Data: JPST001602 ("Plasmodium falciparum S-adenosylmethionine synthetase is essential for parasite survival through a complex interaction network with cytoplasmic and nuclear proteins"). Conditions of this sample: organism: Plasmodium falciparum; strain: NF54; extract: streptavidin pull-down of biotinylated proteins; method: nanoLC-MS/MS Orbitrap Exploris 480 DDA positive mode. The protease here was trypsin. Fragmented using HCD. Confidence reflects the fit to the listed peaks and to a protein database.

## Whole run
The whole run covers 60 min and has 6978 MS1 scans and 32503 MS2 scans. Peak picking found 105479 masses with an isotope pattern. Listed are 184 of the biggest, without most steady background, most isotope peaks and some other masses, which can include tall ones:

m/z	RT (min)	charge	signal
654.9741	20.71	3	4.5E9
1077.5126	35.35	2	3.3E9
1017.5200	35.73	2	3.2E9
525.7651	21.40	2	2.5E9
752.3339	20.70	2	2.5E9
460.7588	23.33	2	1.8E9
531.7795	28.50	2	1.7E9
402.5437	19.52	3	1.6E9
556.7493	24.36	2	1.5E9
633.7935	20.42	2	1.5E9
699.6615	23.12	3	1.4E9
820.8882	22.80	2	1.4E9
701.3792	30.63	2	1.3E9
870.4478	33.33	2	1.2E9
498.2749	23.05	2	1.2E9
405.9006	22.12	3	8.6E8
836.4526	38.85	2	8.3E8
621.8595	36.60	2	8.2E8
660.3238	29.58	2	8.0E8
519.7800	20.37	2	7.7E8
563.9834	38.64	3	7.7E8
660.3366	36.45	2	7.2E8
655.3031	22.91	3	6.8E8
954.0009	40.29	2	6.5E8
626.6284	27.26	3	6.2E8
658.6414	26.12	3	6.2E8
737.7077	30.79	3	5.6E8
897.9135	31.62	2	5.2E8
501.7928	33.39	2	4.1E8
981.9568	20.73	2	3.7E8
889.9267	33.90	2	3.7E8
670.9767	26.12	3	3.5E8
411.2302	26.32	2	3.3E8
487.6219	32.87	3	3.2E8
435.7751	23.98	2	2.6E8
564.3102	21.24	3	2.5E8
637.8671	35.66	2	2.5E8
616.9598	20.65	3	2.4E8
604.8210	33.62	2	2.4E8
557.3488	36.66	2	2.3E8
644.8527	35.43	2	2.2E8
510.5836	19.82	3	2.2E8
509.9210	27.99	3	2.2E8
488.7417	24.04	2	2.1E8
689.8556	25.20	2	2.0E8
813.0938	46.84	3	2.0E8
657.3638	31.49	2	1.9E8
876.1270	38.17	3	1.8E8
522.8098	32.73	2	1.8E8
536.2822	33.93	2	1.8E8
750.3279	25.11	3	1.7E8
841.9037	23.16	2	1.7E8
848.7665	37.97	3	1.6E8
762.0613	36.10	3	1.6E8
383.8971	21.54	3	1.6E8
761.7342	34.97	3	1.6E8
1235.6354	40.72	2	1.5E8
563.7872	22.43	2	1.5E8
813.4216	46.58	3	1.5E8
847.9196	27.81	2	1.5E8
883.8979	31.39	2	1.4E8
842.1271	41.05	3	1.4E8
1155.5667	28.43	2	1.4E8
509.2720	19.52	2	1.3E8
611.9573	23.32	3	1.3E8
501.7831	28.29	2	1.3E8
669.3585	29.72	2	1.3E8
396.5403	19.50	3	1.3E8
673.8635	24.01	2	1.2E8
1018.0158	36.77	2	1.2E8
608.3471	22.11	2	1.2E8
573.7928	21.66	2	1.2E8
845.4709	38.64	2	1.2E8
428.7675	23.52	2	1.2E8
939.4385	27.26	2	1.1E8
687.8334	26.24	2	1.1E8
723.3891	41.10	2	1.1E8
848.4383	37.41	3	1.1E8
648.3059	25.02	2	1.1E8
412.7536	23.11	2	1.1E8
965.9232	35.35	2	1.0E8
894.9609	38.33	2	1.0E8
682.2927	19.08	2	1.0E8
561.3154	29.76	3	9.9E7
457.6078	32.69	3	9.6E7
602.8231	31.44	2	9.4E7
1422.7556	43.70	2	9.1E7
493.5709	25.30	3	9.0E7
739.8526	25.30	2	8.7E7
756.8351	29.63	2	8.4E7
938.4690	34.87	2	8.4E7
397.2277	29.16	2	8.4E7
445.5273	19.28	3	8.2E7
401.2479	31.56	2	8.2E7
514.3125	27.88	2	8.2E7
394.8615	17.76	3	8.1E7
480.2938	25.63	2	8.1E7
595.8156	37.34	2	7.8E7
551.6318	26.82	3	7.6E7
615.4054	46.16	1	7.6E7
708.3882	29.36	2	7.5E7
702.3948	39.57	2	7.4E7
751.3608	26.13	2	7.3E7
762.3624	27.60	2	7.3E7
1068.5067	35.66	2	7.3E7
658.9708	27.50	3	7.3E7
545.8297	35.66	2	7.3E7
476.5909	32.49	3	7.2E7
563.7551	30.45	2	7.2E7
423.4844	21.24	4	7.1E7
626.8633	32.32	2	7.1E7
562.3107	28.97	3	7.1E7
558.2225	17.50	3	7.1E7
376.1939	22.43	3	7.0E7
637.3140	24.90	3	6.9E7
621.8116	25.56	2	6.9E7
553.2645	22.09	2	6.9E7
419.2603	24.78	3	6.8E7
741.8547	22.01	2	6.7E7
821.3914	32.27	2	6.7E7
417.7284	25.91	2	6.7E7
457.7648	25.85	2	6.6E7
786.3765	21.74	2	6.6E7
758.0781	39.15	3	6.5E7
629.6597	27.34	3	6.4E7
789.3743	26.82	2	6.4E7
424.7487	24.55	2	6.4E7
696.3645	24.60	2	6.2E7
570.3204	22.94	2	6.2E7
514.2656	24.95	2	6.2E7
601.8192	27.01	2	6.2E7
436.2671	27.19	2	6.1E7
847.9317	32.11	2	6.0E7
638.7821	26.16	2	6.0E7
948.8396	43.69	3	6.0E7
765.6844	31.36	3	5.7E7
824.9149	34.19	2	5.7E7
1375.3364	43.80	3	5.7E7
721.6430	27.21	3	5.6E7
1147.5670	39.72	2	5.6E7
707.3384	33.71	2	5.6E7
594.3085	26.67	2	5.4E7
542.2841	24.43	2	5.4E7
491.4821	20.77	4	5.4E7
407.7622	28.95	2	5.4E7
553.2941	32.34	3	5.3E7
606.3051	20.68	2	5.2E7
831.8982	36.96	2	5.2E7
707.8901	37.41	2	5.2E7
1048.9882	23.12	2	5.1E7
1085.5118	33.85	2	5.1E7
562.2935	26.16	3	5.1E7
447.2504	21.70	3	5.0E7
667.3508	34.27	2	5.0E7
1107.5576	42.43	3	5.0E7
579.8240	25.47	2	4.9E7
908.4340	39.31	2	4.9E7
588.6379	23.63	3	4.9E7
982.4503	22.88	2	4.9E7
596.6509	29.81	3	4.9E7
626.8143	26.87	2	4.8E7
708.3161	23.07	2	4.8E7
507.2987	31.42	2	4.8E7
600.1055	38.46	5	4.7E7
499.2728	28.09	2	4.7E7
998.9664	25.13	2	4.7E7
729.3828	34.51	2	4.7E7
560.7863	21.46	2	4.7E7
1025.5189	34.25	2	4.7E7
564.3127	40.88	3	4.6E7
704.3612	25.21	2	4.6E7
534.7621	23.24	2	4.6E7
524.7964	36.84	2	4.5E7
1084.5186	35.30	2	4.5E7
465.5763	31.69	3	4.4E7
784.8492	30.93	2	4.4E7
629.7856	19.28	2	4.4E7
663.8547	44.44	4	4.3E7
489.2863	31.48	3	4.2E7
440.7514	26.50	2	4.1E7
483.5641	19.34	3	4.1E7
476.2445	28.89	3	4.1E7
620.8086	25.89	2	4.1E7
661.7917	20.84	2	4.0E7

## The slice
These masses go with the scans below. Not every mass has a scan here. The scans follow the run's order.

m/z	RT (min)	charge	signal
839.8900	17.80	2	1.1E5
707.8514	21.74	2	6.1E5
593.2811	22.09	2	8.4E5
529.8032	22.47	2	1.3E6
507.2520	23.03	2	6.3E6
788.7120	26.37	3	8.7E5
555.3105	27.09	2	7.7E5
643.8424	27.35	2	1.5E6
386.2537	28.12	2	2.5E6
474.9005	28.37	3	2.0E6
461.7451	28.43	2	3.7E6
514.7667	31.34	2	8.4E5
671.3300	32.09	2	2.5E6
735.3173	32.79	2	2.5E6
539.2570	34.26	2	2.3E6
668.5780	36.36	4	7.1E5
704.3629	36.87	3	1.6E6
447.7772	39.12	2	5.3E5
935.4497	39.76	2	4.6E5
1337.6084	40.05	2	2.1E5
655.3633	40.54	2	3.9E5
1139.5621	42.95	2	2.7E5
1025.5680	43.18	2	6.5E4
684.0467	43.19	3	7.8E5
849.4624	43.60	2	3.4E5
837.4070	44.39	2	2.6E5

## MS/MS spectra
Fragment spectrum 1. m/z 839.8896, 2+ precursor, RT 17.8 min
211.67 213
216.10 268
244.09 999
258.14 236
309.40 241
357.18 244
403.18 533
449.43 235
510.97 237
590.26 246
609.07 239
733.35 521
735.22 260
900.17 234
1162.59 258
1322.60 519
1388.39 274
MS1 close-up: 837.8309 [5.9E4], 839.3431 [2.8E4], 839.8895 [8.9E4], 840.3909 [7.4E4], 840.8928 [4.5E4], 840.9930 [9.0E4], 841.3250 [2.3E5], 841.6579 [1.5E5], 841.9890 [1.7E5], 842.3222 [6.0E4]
Proposed sequence: NEIC(cam)TTNISNEQQK
ID confidence: strong
Not ruled out: nothing close
Peak assignments:
y6+: 733.35
y10+: 1162.59
y11+: 1322.60
b2+: 244.09
b3+: 357.18
y2-NH3+: 258.14
a2+: 216.10

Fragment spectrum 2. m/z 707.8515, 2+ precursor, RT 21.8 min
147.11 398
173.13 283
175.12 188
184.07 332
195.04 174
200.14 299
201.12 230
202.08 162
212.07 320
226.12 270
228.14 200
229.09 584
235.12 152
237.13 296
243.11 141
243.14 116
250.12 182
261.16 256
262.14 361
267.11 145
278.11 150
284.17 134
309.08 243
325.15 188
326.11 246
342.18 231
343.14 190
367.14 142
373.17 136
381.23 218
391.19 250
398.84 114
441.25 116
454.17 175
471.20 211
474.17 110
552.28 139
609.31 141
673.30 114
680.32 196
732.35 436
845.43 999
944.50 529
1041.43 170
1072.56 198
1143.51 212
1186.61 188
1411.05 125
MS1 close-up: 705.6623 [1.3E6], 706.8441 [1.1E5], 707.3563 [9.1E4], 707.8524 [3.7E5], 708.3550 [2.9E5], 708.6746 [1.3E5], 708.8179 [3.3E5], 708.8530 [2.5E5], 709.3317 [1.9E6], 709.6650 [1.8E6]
Proposed sequence: NNNQVLNNIEDK
ID confidence: very strong
Not ruled out: nothing close
Peak assignments:
y1+: 147.11
y2+: 262.14
y3+: 391.19
y6+: 732.35
y7+: 845.43
y8+: 944.50
y9+: 1072.56
y10+: 1186.61
b2+: 229.09
b3+: 343.14
b4+: 471.20
y3-H2O+: 373.17
b2-NH3+: 212.07
b3-NH3+: 326.11
b4-NH3+: 454.17
internal QV-CO: 200.14
internal QV: 228.14
internal NQ: 243.11
internal NQV: 342.18
internal VLNN: 441.25

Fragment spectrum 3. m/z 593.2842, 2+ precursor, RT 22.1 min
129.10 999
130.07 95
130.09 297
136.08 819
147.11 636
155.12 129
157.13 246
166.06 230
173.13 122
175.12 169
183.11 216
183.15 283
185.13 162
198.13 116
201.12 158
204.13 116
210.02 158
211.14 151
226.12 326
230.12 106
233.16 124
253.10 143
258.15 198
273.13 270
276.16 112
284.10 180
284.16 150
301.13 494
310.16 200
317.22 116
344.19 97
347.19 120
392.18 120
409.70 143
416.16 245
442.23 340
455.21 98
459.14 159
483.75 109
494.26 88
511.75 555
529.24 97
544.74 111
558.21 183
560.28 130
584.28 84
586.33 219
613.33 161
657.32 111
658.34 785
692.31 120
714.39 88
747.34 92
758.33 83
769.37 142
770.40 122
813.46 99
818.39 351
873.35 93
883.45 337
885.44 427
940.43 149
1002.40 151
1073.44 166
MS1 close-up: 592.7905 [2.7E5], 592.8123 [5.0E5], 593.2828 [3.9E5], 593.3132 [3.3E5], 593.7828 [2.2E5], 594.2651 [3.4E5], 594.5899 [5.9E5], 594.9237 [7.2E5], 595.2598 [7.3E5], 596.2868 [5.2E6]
Proposed sequence: YHDIYFAEK
ID confidence: very strong
Not ruled out: nothing close
Peak assignments:
y1+: 147.11
y2+: 276.16
y3+: 347.19
y4+: 494.26
y5+: 657.32
y6+: 770.40
y7+: 885.44
y8++: 511.75
b2+: 301.13
b3+: 416.16
b4+: 529.24
b5+: 692.31
y1-H2O+: 129.10
y1-NH3+: 130.09
y2-H2O+: 258.15
a2+: 273.13
prec-H2O++: 584.28
internal DIY: 392.18
imm. Y: 136.08

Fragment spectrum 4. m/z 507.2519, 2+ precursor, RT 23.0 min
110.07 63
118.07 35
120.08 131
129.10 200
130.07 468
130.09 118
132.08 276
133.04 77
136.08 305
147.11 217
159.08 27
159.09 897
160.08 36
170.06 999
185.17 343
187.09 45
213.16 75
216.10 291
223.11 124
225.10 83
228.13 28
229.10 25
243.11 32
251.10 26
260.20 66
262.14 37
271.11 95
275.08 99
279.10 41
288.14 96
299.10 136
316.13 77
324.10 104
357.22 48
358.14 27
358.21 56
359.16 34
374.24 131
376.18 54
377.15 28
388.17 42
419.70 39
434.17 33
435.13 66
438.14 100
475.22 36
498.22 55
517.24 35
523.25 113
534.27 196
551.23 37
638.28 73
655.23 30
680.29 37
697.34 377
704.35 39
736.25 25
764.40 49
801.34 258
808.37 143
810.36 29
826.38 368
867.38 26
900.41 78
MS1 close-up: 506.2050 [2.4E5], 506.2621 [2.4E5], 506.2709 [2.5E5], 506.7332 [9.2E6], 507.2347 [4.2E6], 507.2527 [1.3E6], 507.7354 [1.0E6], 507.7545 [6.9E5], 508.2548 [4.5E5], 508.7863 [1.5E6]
Proposed sequence: IVYDFNDK
ID confidence: very strong
Not ruled out: nothing close
Peak assignments:
y1+: 147.11
y2+: 262.14
y3+: 376.18
y4+: 523.25
y5+: 638.28
y6+: 801.34
y7+: 900.41
b2+: 213.16
b7+: 867.38
y1-H2O+: 129.10
y1-NH3+: 130.09
y3-NH3+: 359.16
b3-H2O+: 358.21
a2+: 185.17
internal DFN: 377.15
imm. F: 120.08
imm. Y: 136.08
Probable second peptide in the scan: WEYC(cam)NLK (2+), giving y2+ 260.20, b2+ 316.13, y3+ 374.24, y4+ 534.27, y5+ 697.34, y6+ 826.38

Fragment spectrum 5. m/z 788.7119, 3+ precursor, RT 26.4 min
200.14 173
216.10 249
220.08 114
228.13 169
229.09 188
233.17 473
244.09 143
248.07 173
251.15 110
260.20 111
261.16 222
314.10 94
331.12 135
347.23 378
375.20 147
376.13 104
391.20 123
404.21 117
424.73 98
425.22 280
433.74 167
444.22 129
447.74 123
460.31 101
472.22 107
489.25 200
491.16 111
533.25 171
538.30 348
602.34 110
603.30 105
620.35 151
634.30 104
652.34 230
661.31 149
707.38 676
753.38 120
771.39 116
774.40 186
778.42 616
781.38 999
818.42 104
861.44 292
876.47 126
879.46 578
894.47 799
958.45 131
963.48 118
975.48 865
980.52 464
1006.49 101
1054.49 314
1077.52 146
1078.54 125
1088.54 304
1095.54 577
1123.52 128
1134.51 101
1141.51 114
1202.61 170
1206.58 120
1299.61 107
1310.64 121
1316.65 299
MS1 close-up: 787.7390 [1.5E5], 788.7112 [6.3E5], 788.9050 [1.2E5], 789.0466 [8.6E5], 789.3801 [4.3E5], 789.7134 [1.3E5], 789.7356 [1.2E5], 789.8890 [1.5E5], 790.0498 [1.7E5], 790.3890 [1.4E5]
Proposed sequence: TSVHINEIC(cam)SQDTTASC(cam)ISIK
ID confidence: very strong
Not ruled out: nothing close
Peak assignments:
y2+: 260.20
y3+: 347.23
y4+: 460.31
y5+: 620.35
y6+: 707.38
y7+: 778.42
y8+: 879.46
y9+: 980.52
y10+: 1095.54
y12+: 1310.64
y19++: 1088.54
b4+: 425.22
b5+: 538.30
b6+: 652.34
b7+: 781.38
b7++: 391.20
b8+: 894.47
b8++: 447.74
b9+: 1054.49
b10+: 1141.51
y5-H2O+: 602.34
y8-H2O+: 861.44
y9-NH3+: 963.48
y10-H2O+: 1077.52
y11-NH3+: 1206.58
y11-H2O++: 603.30
b8-H2O+: 876.47
b10-H2O+: 1123.52
internal IN-CO: 200.14
internal SQ: 216.10
internal C(cam)S-CO: 220.08
internal IN: 228.13
internal NE: 244.09
internal C(cam)S: 248.07
internal HI: 251.15
internal SQD: 331.12
internal C(cam)SQ: 376.13
internal C(cam)SQD: 491.16
Probable second peptide in the scan: FLNNINSLQEQEK (2+), giving b2+ 261.16, b3+ 375.20, y3+ 404.21, b4+ 489.25, y6+ 774.40, y8+ 975.48, y10+ 1202.61, y11+ 1316.65

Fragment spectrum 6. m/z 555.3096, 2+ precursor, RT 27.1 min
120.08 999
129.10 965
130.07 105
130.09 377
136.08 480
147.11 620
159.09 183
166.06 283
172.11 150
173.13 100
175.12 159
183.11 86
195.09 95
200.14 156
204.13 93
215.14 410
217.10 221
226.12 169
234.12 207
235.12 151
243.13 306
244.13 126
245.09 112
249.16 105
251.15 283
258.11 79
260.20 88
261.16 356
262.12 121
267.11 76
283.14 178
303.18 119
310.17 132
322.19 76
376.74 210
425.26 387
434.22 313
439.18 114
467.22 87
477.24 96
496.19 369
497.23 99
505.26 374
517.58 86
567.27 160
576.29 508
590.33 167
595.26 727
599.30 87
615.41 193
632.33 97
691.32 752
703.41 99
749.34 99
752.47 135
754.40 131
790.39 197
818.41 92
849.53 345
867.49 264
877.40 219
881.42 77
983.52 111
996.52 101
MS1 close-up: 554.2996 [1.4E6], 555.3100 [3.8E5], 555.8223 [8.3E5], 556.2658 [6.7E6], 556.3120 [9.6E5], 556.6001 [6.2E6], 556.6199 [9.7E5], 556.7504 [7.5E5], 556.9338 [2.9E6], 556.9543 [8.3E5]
Proposed sequence: IEIETTIYK
ID confidence: very strong
Not ruled out: nothing close
Peak assignments:
y1+: 147.11
y2+: 310.17
y6+: 754.40
y7+: 867.49
y8+: 996.52
b2+: 243.13
y1-H2O+: 129.10
y1-NH3+: 130.09
a2+: 215.14
imm. Y: 136.08

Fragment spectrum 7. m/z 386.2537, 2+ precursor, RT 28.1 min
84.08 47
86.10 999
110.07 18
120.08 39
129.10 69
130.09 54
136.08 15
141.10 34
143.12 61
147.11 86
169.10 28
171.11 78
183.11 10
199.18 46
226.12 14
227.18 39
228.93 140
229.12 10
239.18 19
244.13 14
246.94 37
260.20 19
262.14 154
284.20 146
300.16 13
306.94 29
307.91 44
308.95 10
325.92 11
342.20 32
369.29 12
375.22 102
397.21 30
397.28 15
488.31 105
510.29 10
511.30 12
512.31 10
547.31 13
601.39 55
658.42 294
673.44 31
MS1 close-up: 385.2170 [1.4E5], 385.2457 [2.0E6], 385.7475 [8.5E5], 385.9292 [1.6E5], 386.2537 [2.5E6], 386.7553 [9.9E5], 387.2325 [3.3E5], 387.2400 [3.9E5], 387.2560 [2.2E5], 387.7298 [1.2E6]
Proposed sequence: IGILIDK
ID confidence: very strong
Not ruled out: nothing close
Peak assignments:
y1+: 147.11
y2+: 262.14
y3+: 375.22
y4+: 488.31
y5+: 601.39
y6+: 658.42
b2+: 171.11
b3+: 284.20
b4+: 397.28
y1-H2O+: 129.10
y1-NH3+: 130.09
y2-H2O+: 244.13
a2+: 143.12
a4+: 369.29
internal IL-CO: 199.18
internal IL: 227.18
internal ID: 229.12
internal LID: 342.20
imm. K-NH3: 84.08
imm. L/I: 86.10

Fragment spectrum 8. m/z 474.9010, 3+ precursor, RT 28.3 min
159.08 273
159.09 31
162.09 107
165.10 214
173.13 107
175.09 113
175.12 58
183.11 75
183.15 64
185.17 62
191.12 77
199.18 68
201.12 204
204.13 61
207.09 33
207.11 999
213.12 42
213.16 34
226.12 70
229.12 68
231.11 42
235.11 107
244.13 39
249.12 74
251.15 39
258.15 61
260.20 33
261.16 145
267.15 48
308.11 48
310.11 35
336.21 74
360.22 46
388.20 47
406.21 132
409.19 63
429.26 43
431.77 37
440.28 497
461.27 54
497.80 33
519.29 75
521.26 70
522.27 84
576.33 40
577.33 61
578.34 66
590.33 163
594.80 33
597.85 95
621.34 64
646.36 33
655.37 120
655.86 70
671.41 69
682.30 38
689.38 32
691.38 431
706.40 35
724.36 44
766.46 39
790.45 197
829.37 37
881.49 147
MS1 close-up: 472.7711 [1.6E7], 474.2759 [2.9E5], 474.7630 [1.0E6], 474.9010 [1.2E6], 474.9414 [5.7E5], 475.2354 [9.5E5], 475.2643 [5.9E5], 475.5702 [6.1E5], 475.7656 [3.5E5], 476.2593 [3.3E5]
Proposed sequence: SFFC(cam)N(deam)GHVLVNK
ID confidence: moderate
Not ruled out: nothing close
Peak assignments:
y2+: 261.16
y3+: 360.22
y7+: 766.46
y8+: 881.49
y9++: 521.26
y10++: 594.80
b2+: 235.11
y2-NH3+: 244.13
a2+: 207.11
internal N(deam)GH: 310.11
internal N(deam)GHV: 409.19

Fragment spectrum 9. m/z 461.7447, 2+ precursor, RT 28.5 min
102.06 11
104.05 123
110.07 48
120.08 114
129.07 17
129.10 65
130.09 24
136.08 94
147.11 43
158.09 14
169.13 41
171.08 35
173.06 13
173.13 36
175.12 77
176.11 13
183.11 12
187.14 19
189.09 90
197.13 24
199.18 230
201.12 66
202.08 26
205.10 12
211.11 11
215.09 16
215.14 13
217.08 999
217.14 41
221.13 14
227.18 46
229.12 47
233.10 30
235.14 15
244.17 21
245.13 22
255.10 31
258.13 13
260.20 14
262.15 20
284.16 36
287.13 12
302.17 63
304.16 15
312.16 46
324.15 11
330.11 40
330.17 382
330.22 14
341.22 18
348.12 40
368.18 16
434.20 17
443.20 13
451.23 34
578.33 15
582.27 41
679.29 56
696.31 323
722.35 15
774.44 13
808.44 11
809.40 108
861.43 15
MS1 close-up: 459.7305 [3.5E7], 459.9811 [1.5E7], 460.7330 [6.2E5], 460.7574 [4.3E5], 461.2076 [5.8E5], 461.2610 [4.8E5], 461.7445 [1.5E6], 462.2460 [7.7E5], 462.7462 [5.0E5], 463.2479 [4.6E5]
Proposed sequence: IINMFER
ID confidence: very strong
Not ruled out: nothing close
Peak assignments:
y1+: 175.12
y2+: 304.16
y3+: 451.23
y4+: 582.27
y5+: 696.31
y6+: 809.40
b2+: 227.18
b3+: 341.22
y1-NH3+: 158.09
y2-NH3+: 287.13
y3-NH3+: 434.20
y5-NH3+: 679.29
a2+: 199.18
imm. E: 102.06
imm. M: 104.05
imm. F: 120.08

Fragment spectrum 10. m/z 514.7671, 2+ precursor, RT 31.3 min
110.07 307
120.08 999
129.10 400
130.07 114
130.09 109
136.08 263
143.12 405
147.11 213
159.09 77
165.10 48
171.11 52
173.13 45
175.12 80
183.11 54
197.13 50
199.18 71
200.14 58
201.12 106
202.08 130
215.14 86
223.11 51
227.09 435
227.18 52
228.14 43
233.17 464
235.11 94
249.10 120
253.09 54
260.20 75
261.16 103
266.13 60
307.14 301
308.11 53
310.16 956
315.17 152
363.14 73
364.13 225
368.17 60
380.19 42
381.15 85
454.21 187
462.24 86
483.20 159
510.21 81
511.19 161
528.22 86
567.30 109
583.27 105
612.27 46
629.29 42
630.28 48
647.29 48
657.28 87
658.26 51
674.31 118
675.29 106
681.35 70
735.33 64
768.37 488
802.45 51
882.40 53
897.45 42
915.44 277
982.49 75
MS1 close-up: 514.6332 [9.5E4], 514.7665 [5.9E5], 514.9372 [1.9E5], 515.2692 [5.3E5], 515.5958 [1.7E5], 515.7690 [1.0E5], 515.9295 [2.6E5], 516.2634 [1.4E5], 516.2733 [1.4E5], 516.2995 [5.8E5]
Proposed sequence: IFSNLFC(cam)K
ID confidence: very strong
Not ruled out: nothing close
Peak assignments:
y1+: 147.11
y2+: 307.14
y3+: 454.21
y4+: 567.30
y5+: 681.35
y6+: 768.37
y7+: 915.44
b2+: 261.16
b4+: 462.24
y1-H2O+: 129.10
y1-NH3+: 130.09
y7-H2O+: 897.45
a2+: 233.17
internal SNL: 315.17
imm. F: 120.08

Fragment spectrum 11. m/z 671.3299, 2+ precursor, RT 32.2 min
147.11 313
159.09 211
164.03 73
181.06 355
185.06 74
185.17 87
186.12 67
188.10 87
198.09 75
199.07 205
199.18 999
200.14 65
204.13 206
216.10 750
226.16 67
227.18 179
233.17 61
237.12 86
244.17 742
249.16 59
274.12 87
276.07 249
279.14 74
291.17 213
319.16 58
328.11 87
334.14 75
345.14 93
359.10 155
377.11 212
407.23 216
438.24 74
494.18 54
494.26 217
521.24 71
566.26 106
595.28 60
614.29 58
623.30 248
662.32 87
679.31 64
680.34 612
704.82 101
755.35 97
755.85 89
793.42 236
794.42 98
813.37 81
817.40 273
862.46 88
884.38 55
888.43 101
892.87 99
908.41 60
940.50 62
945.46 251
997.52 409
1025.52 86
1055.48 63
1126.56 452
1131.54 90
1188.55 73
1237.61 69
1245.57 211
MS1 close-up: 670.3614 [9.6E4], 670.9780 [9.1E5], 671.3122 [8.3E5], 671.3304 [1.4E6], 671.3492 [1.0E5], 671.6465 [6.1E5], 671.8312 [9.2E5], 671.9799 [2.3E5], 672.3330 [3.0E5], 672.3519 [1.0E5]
Proposed sequence: SQEGFIWSYPK
ID confidence: very strong
Not ruled out: nothing close
Peak assignments:
y1+: 147.11
y2+: 244.17
y3+: 407.23
y4+: 494.26
y5+: 680.34
y6+: 793.42
y7+: 940.50
y8+: 997.52
y9+: 1126.56
b2+: 216.10
b3+: 345.14
b6+: 662.32
y2-H2O+: 226.16
y10-NH3+: 1237.61
b2-H2O+: 198.09
b2-NH3+: 199.07
b3-NH3+: 328.11
a2+: 188.10
internal EGF: 334.14
imm. W: 159.09
Probable second peptide in the scan: IIC(cam)DTYGGWGAHGGGAFSGK (3+), giving y2+ 204.13, b2+ 227.18, y3+ 291.17, y4+ 438.24, y9+ 817.40, y10+ 888.43, y11+ 945.46, y12+ 1131.54, y13+ 1188.55, y14+ 1245.57

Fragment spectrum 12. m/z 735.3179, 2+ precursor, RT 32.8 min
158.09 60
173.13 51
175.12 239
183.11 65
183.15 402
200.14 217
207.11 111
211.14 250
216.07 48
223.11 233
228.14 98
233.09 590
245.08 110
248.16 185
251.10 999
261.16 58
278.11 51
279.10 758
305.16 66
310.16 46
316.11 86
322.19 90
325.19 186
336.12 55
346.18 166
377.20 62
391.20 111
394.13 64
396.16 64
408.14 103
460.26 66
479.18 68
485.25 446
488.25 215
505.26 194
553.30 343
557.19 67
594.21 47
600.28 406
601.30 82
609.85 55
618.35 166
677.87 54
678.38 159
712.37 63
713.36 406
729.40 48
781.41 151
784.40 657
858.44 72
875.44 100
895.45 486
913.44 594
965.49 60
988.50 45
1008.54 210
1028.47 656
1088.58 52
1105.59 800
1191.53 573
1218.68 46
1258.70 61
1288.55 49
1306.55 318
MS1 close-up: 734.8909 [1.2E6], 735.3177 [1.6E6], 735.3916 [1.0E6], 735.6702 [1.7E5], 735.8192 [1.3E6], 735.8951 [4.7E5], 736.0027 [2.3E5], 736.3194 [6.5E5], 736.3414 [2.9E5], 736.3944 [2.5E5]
Proposed sequence: YDYDEAIDYFR
ID confidence: very strong
Not ruled out: nothing close
Peak assignments:
y1+: 175.12
y2+: 322.19
y3+: 485.25
y4+: 600.28
y5+: 713.36
y6+: 784.40
y7+: 913.44
y8+: 1028.47
y9+: 1191.53
b2+: 279.10
b4+: 557.19
y1-NH3+: 158.09
y2-NH3+: 305.16
y10-H2O+: 1288.55
a2+: 251.10
internal DE: 245.08
internal DEA: 316.11
internal DYD: 394.13
internal YDE: 408.14
internal YDEA: 479.18
Probable second peptide in the scan: YSLPLNYIQETK (2+), giving y2+ 248.16, y3+ 377.20, y4+ 505.26, y5+ 618.35, y6+ 781.41, y7+ 895.45, y8+ 1008.54, y9+ 1105.59, y10+ 1218.68

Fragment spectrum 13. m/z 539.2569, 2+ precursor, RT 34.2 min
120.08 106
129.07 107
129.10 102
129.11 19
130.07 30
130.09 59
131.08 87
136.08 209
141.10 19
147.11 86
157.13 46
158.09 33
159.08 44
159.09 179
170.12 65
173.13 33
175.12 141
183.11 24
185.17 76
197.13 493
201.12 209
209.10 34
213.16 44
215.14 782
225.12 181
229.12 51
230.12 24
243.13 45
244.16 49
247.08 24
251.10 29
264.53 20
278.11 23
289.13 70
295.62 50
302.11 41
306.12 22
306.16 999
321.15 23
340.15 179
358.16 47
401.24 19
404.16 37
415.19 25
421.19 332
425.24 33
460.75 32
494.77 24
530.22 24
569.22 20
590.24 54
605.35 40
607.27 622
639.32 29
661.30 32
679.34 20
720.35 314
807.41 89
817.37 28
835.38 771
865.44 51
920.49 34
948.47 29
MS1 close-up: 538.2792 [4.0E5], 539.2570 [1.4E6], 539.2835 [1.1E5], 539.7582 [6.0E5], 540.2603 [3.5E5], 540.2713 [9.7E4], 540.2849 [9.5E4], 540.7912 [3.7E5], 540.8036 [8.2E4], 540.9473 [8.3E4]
Proposed sequence: EIDLWDMR
ID confidence: very strong
Not ruled out: nothing close
Peak assignments:
y1+: 175.12
y2+: 306.16
y3+: 421.19
y4+: 607.27
y5+: 720.35
y6+: 835.38
b2+: 243.13
b3+: 358.16
y1-NH3+: 158.09
y2-NH3+: 289.13
y3-NH3+: 404.16
y4-NH3+: 590.24
y4-NH3++: 295.62
y6-H2O+: 817.37
b2-H2O+: 225.12
b3-H2O+: 340.15
a2+: 215.14
internal ID-CO: 201.12
internal ID: 229.12
internal DM: 247.08
internal WD: 302.11
imm. R: 129.11
imm. W: 159.09

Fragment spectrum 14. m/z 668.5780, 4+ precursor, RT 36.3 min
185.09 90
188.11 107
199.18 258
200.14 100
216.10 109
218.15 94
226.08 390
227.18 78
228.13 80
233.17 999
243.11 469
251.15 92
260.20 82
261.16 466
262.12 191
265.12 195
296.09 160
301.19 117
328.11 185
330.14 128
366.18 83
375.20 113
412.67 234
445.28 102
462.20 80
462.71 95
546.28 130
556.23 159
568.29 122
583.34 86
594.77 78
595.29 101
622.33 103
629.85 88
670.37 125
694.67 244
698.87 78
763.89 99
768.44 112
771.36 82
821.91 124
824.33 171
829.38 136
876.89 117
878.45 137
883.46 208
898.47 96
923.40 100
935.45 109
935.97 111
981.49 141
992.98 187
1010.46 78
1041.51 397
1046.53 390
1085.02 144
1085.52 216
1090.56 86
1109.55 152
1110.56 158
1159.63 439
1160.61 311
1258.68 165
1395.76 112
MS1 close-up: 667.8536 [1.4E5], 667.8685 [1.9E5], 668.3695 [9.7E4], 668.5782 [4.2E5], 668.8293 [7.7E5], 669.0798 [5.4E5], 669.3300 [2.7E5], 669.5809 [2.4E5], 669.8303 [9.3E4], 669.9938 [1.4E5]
Proposed sequence: IFNQSPDDLDMHVIYDVSHNIAK
ID confidence: very strong
Not ruled out: nothing close
Peak assignments:
y2+: 218.15
y4+: 445.28
y7+: 768.44
y8+: 883.46
y9+: 1046.53
y10+: 1159.63
y11+: 1258.68
y11++: 629.85
y12+: 1395.76
y13++: 763.89
y16++: 935.45
y17++: 992.98
y18++: 1041.51
y18+++: 694.67
y19++: 1085.02
b2+: 261.16
b3+: 375.20
y2-H2O+: 200.14
a2+: 233.17
internal SP: 185.09
internal QS-CO: 188.11
internal QS: 216.10
internal NI: 228.13
internal NQ: 243.11
internal FN: 262.12
internal PDD: 328.11
internal NQS: 330.14
y19++ isotope: 1085.52

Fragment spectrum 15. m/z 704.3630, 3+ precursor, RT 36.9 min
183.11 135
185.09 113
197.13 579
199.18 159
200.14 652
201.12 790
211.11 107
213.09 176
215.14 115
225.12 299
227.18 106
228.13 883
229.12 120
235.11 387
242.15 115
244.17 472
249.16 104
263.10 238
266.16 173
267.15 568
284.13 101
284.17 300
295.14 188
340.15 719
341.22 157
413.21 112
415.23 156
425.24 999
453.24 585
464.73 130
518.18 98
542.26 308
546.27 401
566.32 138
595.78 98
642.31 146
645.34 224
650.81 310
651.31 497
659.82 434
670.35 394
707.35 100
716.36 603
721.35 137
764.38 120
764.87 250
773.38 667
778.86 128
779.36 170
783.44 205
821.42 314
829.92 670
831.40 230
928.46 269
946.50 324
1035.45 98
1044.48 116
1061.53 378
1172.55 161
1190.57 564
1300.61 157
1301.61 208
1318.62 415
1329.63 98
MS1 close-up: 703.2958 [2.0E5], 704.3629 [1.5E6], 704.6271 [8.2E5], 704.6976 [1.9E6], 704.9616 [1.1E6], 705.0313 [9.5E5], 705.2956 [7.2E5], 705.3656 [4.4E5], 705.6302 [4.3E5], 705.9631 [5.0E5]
Proposed sequence: (pyro)-QIDILNIQEDYIKEEHK
ID confidence: very strong
Not ruled out: nothing close
Peak assignments:
y2+: 284.17
y3+: 413.21
y4+: 542.26
y5+: 670.35
y6+: 783.44
y7+: 946.50
y8+: 1061.53
y9+: 1190.57
y10+: 1318.62
y10++: 659.82
y11++: 716.36
y12++: 773.38
y13++: 829.92
b2+: 225.12
b3+: 340.15
b4+: 453.24
b5+: 566.32
y2-H2O+: 266.16
y2-NH3+: 267.15
y9-H2O+: 1172.55
y10-H2O+: 1300.61
y10-H2O++: 650.81
y10-NH3++: 651.31
y11-H2O++: 707.35
y12-H2O++: 764.38
y12-NH3++: 764.87
a2+: 197.13
a4+: 425.24
internal IL-CO: 199.18
internal LN-CO: 200.14
internal ID-CO: 201.12
internal IL: 227.18
internal LN: 228.13
internal ID: 229.12
internal IQ: 242.15
internal ILN: 341.22
y10-H2O+ isotope: 1301.61

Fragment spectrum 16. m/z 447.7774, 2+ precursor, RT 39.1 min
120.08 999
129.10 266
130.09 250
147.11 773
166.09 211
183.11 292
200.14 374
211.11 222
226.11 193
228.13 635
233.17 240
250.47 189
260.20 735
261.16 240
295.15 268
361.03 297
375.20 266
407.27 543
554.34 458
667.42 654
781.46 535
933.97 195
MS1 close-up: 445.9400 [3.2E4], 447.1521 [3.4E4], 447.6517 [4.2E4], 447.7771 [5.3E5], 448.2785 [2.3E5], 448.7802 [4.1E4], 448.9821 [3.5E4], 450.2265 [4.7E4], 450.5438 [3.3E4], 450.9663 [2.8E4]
Proposed sequence: LNLFFIK
ID confidence: moderate
Not ruled out: INFIFLK (very weak)
Peak assignments (best match):
y1+: 147.11
y2+: 260.20
y3+: 407.27
y4+: 554.34
y5+: 667.42
y6+: 781.46
b2+: 228.13
y1-H2O+: 129.10
y1-NH3+: 130.09
b2-NH3+: 211.11
a2+: 200.14
internal LF-CO: 233.17
internal LF: 261.16
internal NLF: 375.20
imm. F: 120.08

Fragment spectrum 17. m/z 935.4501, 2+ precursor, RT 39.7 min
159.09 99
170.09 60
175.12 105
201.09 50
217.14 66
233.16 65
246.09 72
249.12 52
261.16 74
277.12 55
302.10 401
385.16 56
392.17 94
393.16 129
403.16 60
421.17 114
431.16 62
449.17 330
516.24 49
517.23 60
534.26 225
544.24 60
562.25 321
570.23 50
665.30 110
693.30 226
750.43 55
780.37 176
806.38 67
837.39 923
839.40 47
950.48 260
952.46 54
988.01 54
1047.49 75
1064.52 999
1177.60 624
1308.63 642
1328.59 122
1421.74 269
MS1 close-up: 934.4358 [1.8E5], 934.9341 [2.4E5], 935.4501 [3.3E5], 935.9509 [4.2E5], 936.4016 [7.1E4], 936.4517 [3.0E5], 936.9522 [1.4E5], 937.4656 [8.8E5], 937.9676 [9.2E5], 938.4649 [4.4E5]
Proposed sequence: N(deam)GEFLMINIGSTSIGC(cam)R
ID confidence: very strong
Not ruled out: nothing close
Peak assignments:
y1+: 175.12
y3+: 392.17
y7+: 780.37
y8+: 837.39
y9+: 950.48
y10+: 1064.52
y11+: 1177.60
y12+: 1308.63
y13+: 1421.74
b3+: 302.10
b4+: 449.17
b5+: 562.25
b6+: 693.30
b7+: 806.38
y10-NH3+: 1047.49
b4-H2O+: 431.16
b5-H2O+: 544.24
a4+: 421.17
a5+: 534.26
a6+: 665.30
internal FL-CO: 233.16
internal EF-CO: 249.12
internal FL: 261.16
internal EF: 277.12

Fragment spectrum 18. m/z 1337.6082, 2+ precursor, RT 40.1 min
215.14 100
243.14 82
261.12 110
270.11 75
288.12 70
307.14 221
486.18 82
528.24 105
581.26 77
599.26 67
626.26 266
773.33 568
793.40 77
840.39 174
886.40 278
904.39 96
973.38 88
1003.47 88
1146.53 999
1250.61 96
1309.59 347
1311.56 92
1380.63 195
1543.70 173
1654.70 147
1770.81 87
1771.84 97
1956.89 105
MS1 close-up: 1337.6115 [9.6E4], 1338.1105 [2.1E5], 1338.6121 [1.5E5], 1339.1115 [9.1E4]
Proposed sequence: EITDSATGEVQYAYPYIFGFDC(cam)K
ID confidence: very strong
Not ruled out: nothing close
Peak assignments:
y2+: 307.14
y5+: 626.26
y6+: 773.33
y9+: 1146.53
y10+: 1309.59
y11+: 1380.63
y12+: 1543.70
y14+: 1770.81
y16+: 1956.89
b2+: 243.14
b9+: 904.39
b10+: 1003.47
b5-H2O+: 528.24
b6-H2O+: 599.26
a2+: 215.14
internal YP: 261.12
internal TGE: 288.12

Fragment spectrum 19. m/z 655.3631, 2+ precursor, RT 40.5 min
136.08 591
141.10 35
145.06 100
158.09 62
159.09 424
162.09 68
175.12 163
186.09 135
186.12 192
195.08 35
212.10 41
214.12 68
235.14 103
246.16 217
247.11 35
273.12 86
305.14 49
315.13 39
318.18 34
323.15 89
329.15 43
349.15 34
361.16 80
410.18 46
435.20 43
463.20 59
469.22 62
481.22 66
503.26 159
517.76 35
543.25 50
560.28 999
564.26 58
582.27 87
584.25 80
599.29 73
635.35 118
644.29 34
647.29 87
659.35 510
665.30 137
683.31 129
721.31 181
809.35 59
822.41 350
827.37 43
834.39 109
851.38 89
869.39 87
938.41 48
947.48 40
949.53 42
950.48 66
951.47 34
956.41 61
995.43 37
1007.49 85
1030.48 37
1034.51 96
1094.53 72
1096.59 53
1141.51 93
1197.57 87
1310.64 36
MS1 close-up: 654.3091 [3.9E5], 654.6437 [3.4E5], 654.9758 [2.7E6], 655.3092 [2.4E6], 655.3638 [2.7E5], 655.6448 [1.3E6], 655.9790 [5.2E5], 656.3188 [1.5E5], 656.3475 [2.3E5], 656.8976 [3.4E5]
Proposed sequence: NVFANIDYLLK
ID confidence: weak
Not ruled out: nothing close
Peak assignments:
y8+: 949.53
y9+: 1096.59
b2+: 214.12
b6+: 659.35
a2+: 186.12
imm. Y: 136.08
Probable second peptide in the scan: NAHSATTWSGQYVGGAEAR (3+), giving y1+ 175.12, b2+ 186.09, y2+ 246.16, b3+ 323.15, b4+ 410.18, y5+ 503.26, y6+ 560.28, b6+ 582.27, b7+ 683.31, y8+ 822.41, b8+ 869.39, y10+ 1007.49, y11+ 1094.53, b11+ 1141.51

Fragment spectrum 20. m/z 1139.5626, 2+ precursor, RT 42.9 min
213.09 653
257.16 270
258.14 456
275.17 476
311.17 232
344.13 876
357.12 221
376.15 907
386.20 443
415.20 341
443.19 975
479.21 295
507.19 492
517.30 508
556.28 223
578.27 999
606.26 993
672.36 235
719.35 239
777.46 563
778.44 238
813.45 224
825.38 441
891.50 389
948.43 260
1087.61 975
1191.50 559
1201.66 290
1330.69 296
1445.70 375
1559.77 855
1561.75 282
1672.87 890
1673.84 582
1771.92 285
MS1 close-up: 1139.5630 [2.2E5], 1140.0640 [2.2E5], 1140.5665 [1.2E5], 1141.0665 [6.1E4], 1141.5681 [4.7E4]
Proposed sequence: YPDMVINDENPVNFLLEQK
ID confidence: very strong
Not ruled out: nothing close
Peak assignments:
y2+: 275.17
y4+: 517.30
y6+: 777.46
y7+: 891.50
y9+: 1087.61
y10+: 1201.66
y11+: 1330.69
y13+: 1559.77
y14+: 1672.87
y15+: 1771.92
b3+: 376.15
b4+: 507.19
b5+: 606.26
b6+: 719.35
b8+: 948.43
b10+: 1191.50
y2-H2O+: 257.16
y2-NH3+: 258.14
y3-H2O+: 386.20
a5+: 578.27
internal PD: 213.09
internal NPV: 311.17
internal PDM: 344.13
internal PDMV: 443.19
internal PDMVI: 556.28

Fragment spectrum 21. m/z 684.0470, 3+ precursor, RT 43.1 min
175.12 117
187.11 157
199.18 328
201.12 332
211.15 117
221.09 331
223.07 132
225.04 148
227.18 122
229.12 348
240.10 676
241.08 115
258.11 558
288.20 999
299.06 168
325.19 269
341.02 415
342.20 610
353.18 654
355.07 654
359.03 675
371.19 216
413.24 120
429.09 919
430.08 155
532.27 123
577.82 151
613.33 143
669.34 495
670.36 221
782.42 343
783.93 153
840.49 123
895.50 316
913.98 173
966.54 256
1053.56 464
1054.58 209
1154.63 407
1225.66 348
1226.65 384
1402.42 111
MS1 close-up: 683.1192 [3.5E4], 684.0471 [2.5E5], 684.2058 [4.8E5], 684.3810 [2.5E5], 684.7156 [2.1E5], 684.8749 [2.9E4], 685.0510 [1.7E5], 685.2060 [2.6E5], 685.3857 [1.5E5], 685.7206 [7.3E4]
Proposed sequence: EQLIDILATSALIHEDIR
ID confidence: very strong
Not ruled out: nothing close
Peak assignments:
y1+: 175.12
y2+: 288.20
y4+: 532.27
y5+: 669.34
y6+: 782.42
y7+: 895.50
y8+: 966.54
y9+: 1053.56
y10+: 1154.63
y10++: 577.82
y11+: 1225.66
y11++: 613.33
y14++: 783.93
y15++: 840.49
b2+: 258.11
b3+: 371.19
b2-H2O+: 240.10
b2-NH3+: 241.08
b3-H2O+: 353.18
internal LI-CO: 199.18
internal ID-CO: 201.12
internal LI: 227.18
internal ID: 229.12
internal LID: 342.20
internal DILA: 413.24
y11+ isotope: 1226.65

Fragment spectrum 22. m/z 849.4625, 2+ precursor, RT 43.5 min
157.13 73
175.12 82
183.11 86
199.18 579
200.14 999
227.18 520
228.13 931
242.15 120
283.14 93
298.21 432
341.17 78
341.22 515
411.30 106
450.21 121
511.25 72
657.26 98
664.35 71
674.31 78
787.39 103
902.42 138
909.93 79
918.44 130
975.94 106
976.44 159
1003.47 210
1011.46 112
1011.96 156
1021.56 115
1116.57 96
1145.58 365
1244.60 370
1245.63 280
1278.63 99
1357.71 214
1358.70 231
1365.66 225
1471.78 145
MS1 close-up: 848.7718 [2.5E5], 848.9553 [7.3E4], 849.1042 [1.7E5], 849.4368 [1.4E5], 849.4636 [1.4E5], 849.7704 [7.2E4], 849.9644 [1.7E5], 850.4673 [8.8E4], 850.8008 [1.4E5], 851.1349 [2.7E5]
Proposed sequence: NIILGAITDLYNSYK
ID confidence: very strong
Not ruled out: nothing close
Peak assignments:
y4+: 511.25
y5+: 674.31
y6+: 787.39
y7+: 902.42
y8+: 1003.47
y9+: 1116.57
y11+: 1244.60
y12+: 1357.71
b2+: 228.13
b3+: 341.22
a2+: 200.14
internal II-CO: 199.18
internal II: 227.18
internal LGA: 242.15

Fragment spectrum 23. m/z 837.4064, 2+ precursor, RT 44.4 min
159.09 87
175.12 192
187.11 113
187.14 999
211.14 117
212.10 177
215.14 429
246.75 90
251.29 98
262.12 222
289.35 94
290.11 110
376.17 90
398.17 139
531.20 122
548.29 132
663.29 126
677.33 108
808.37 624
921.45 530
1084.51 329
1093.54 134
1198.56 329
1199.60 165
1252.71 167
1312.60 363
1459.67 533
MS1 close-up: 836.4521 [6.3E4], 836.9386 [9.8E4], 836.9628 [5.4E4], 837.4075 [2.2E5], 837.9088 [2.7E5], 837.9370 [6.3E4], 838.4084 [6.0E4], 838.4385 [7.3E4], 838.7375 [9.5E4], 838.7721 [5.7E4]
Proposed sequence: TIFNNYIMELMER
ID confidence: very strong
Not ruled out: nothing close
Peak assignments:
y1+: 175.12
y4+: 548.29
y5+: 677.33
y6+: 808.37
y7+: 921.45
y8+: 1084.51
y9+: 1198.56
y10+: 1312.60
y11+: 1459.67
b2+: 215.14
a2+: 187.14
internal FN: 262.12

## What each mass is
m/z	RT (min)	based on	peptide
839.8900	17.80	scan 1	NEIC(cam)TTNISNEQQK
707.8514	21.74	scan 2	NNNQVLNNIEDK
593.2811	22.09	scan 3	YHDIYFAEK
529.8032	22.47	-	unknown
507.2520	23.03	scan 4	IVYDFNDK
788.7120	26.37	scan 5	TSVHINEIC(cam)SQDTTASC(cam)ISIK
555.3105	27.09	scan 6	IEIETTIYK
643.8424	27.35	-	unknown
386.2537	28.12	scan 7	IGILIDK
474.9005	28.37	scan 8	SFFC(cam)N(deam)GHVLVNK (uncertain)
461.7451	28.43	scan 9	IINMFER
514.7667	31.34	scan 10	IFSNLFC(cam)K
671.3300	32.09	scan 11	SQEGFIWSYPK
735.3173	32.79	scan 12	YDYDEAIDYFR
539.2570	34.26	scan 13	EIDLWDMR
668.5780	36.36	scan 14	IFNQSPDDLDMHVIYDVSHNIAK
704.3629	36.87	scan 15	(pyro)-QIDILNIQEDYIKEEHK
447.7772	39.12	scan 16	LNLFFIK (uncertain)
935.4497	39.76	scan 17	N(deam)GEFLMINIGSTSIGC(cam)R
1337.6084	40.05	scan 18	EITDSATGEVQYAYPYIFGFDC(cam)K
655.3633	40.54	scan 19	NVFANIDYLLK (only a guess)
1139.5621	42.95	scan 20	YPDMVINDENPVNFLLEQK
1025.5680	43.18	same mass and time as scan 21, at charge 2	EQLIDILATSALIHEDIR
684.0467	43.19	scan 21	EQLIDILATSALIHEDIR
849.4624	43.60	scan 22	NIILGAITDLYNSYK
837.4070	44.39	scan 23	TIFNNYIMELMER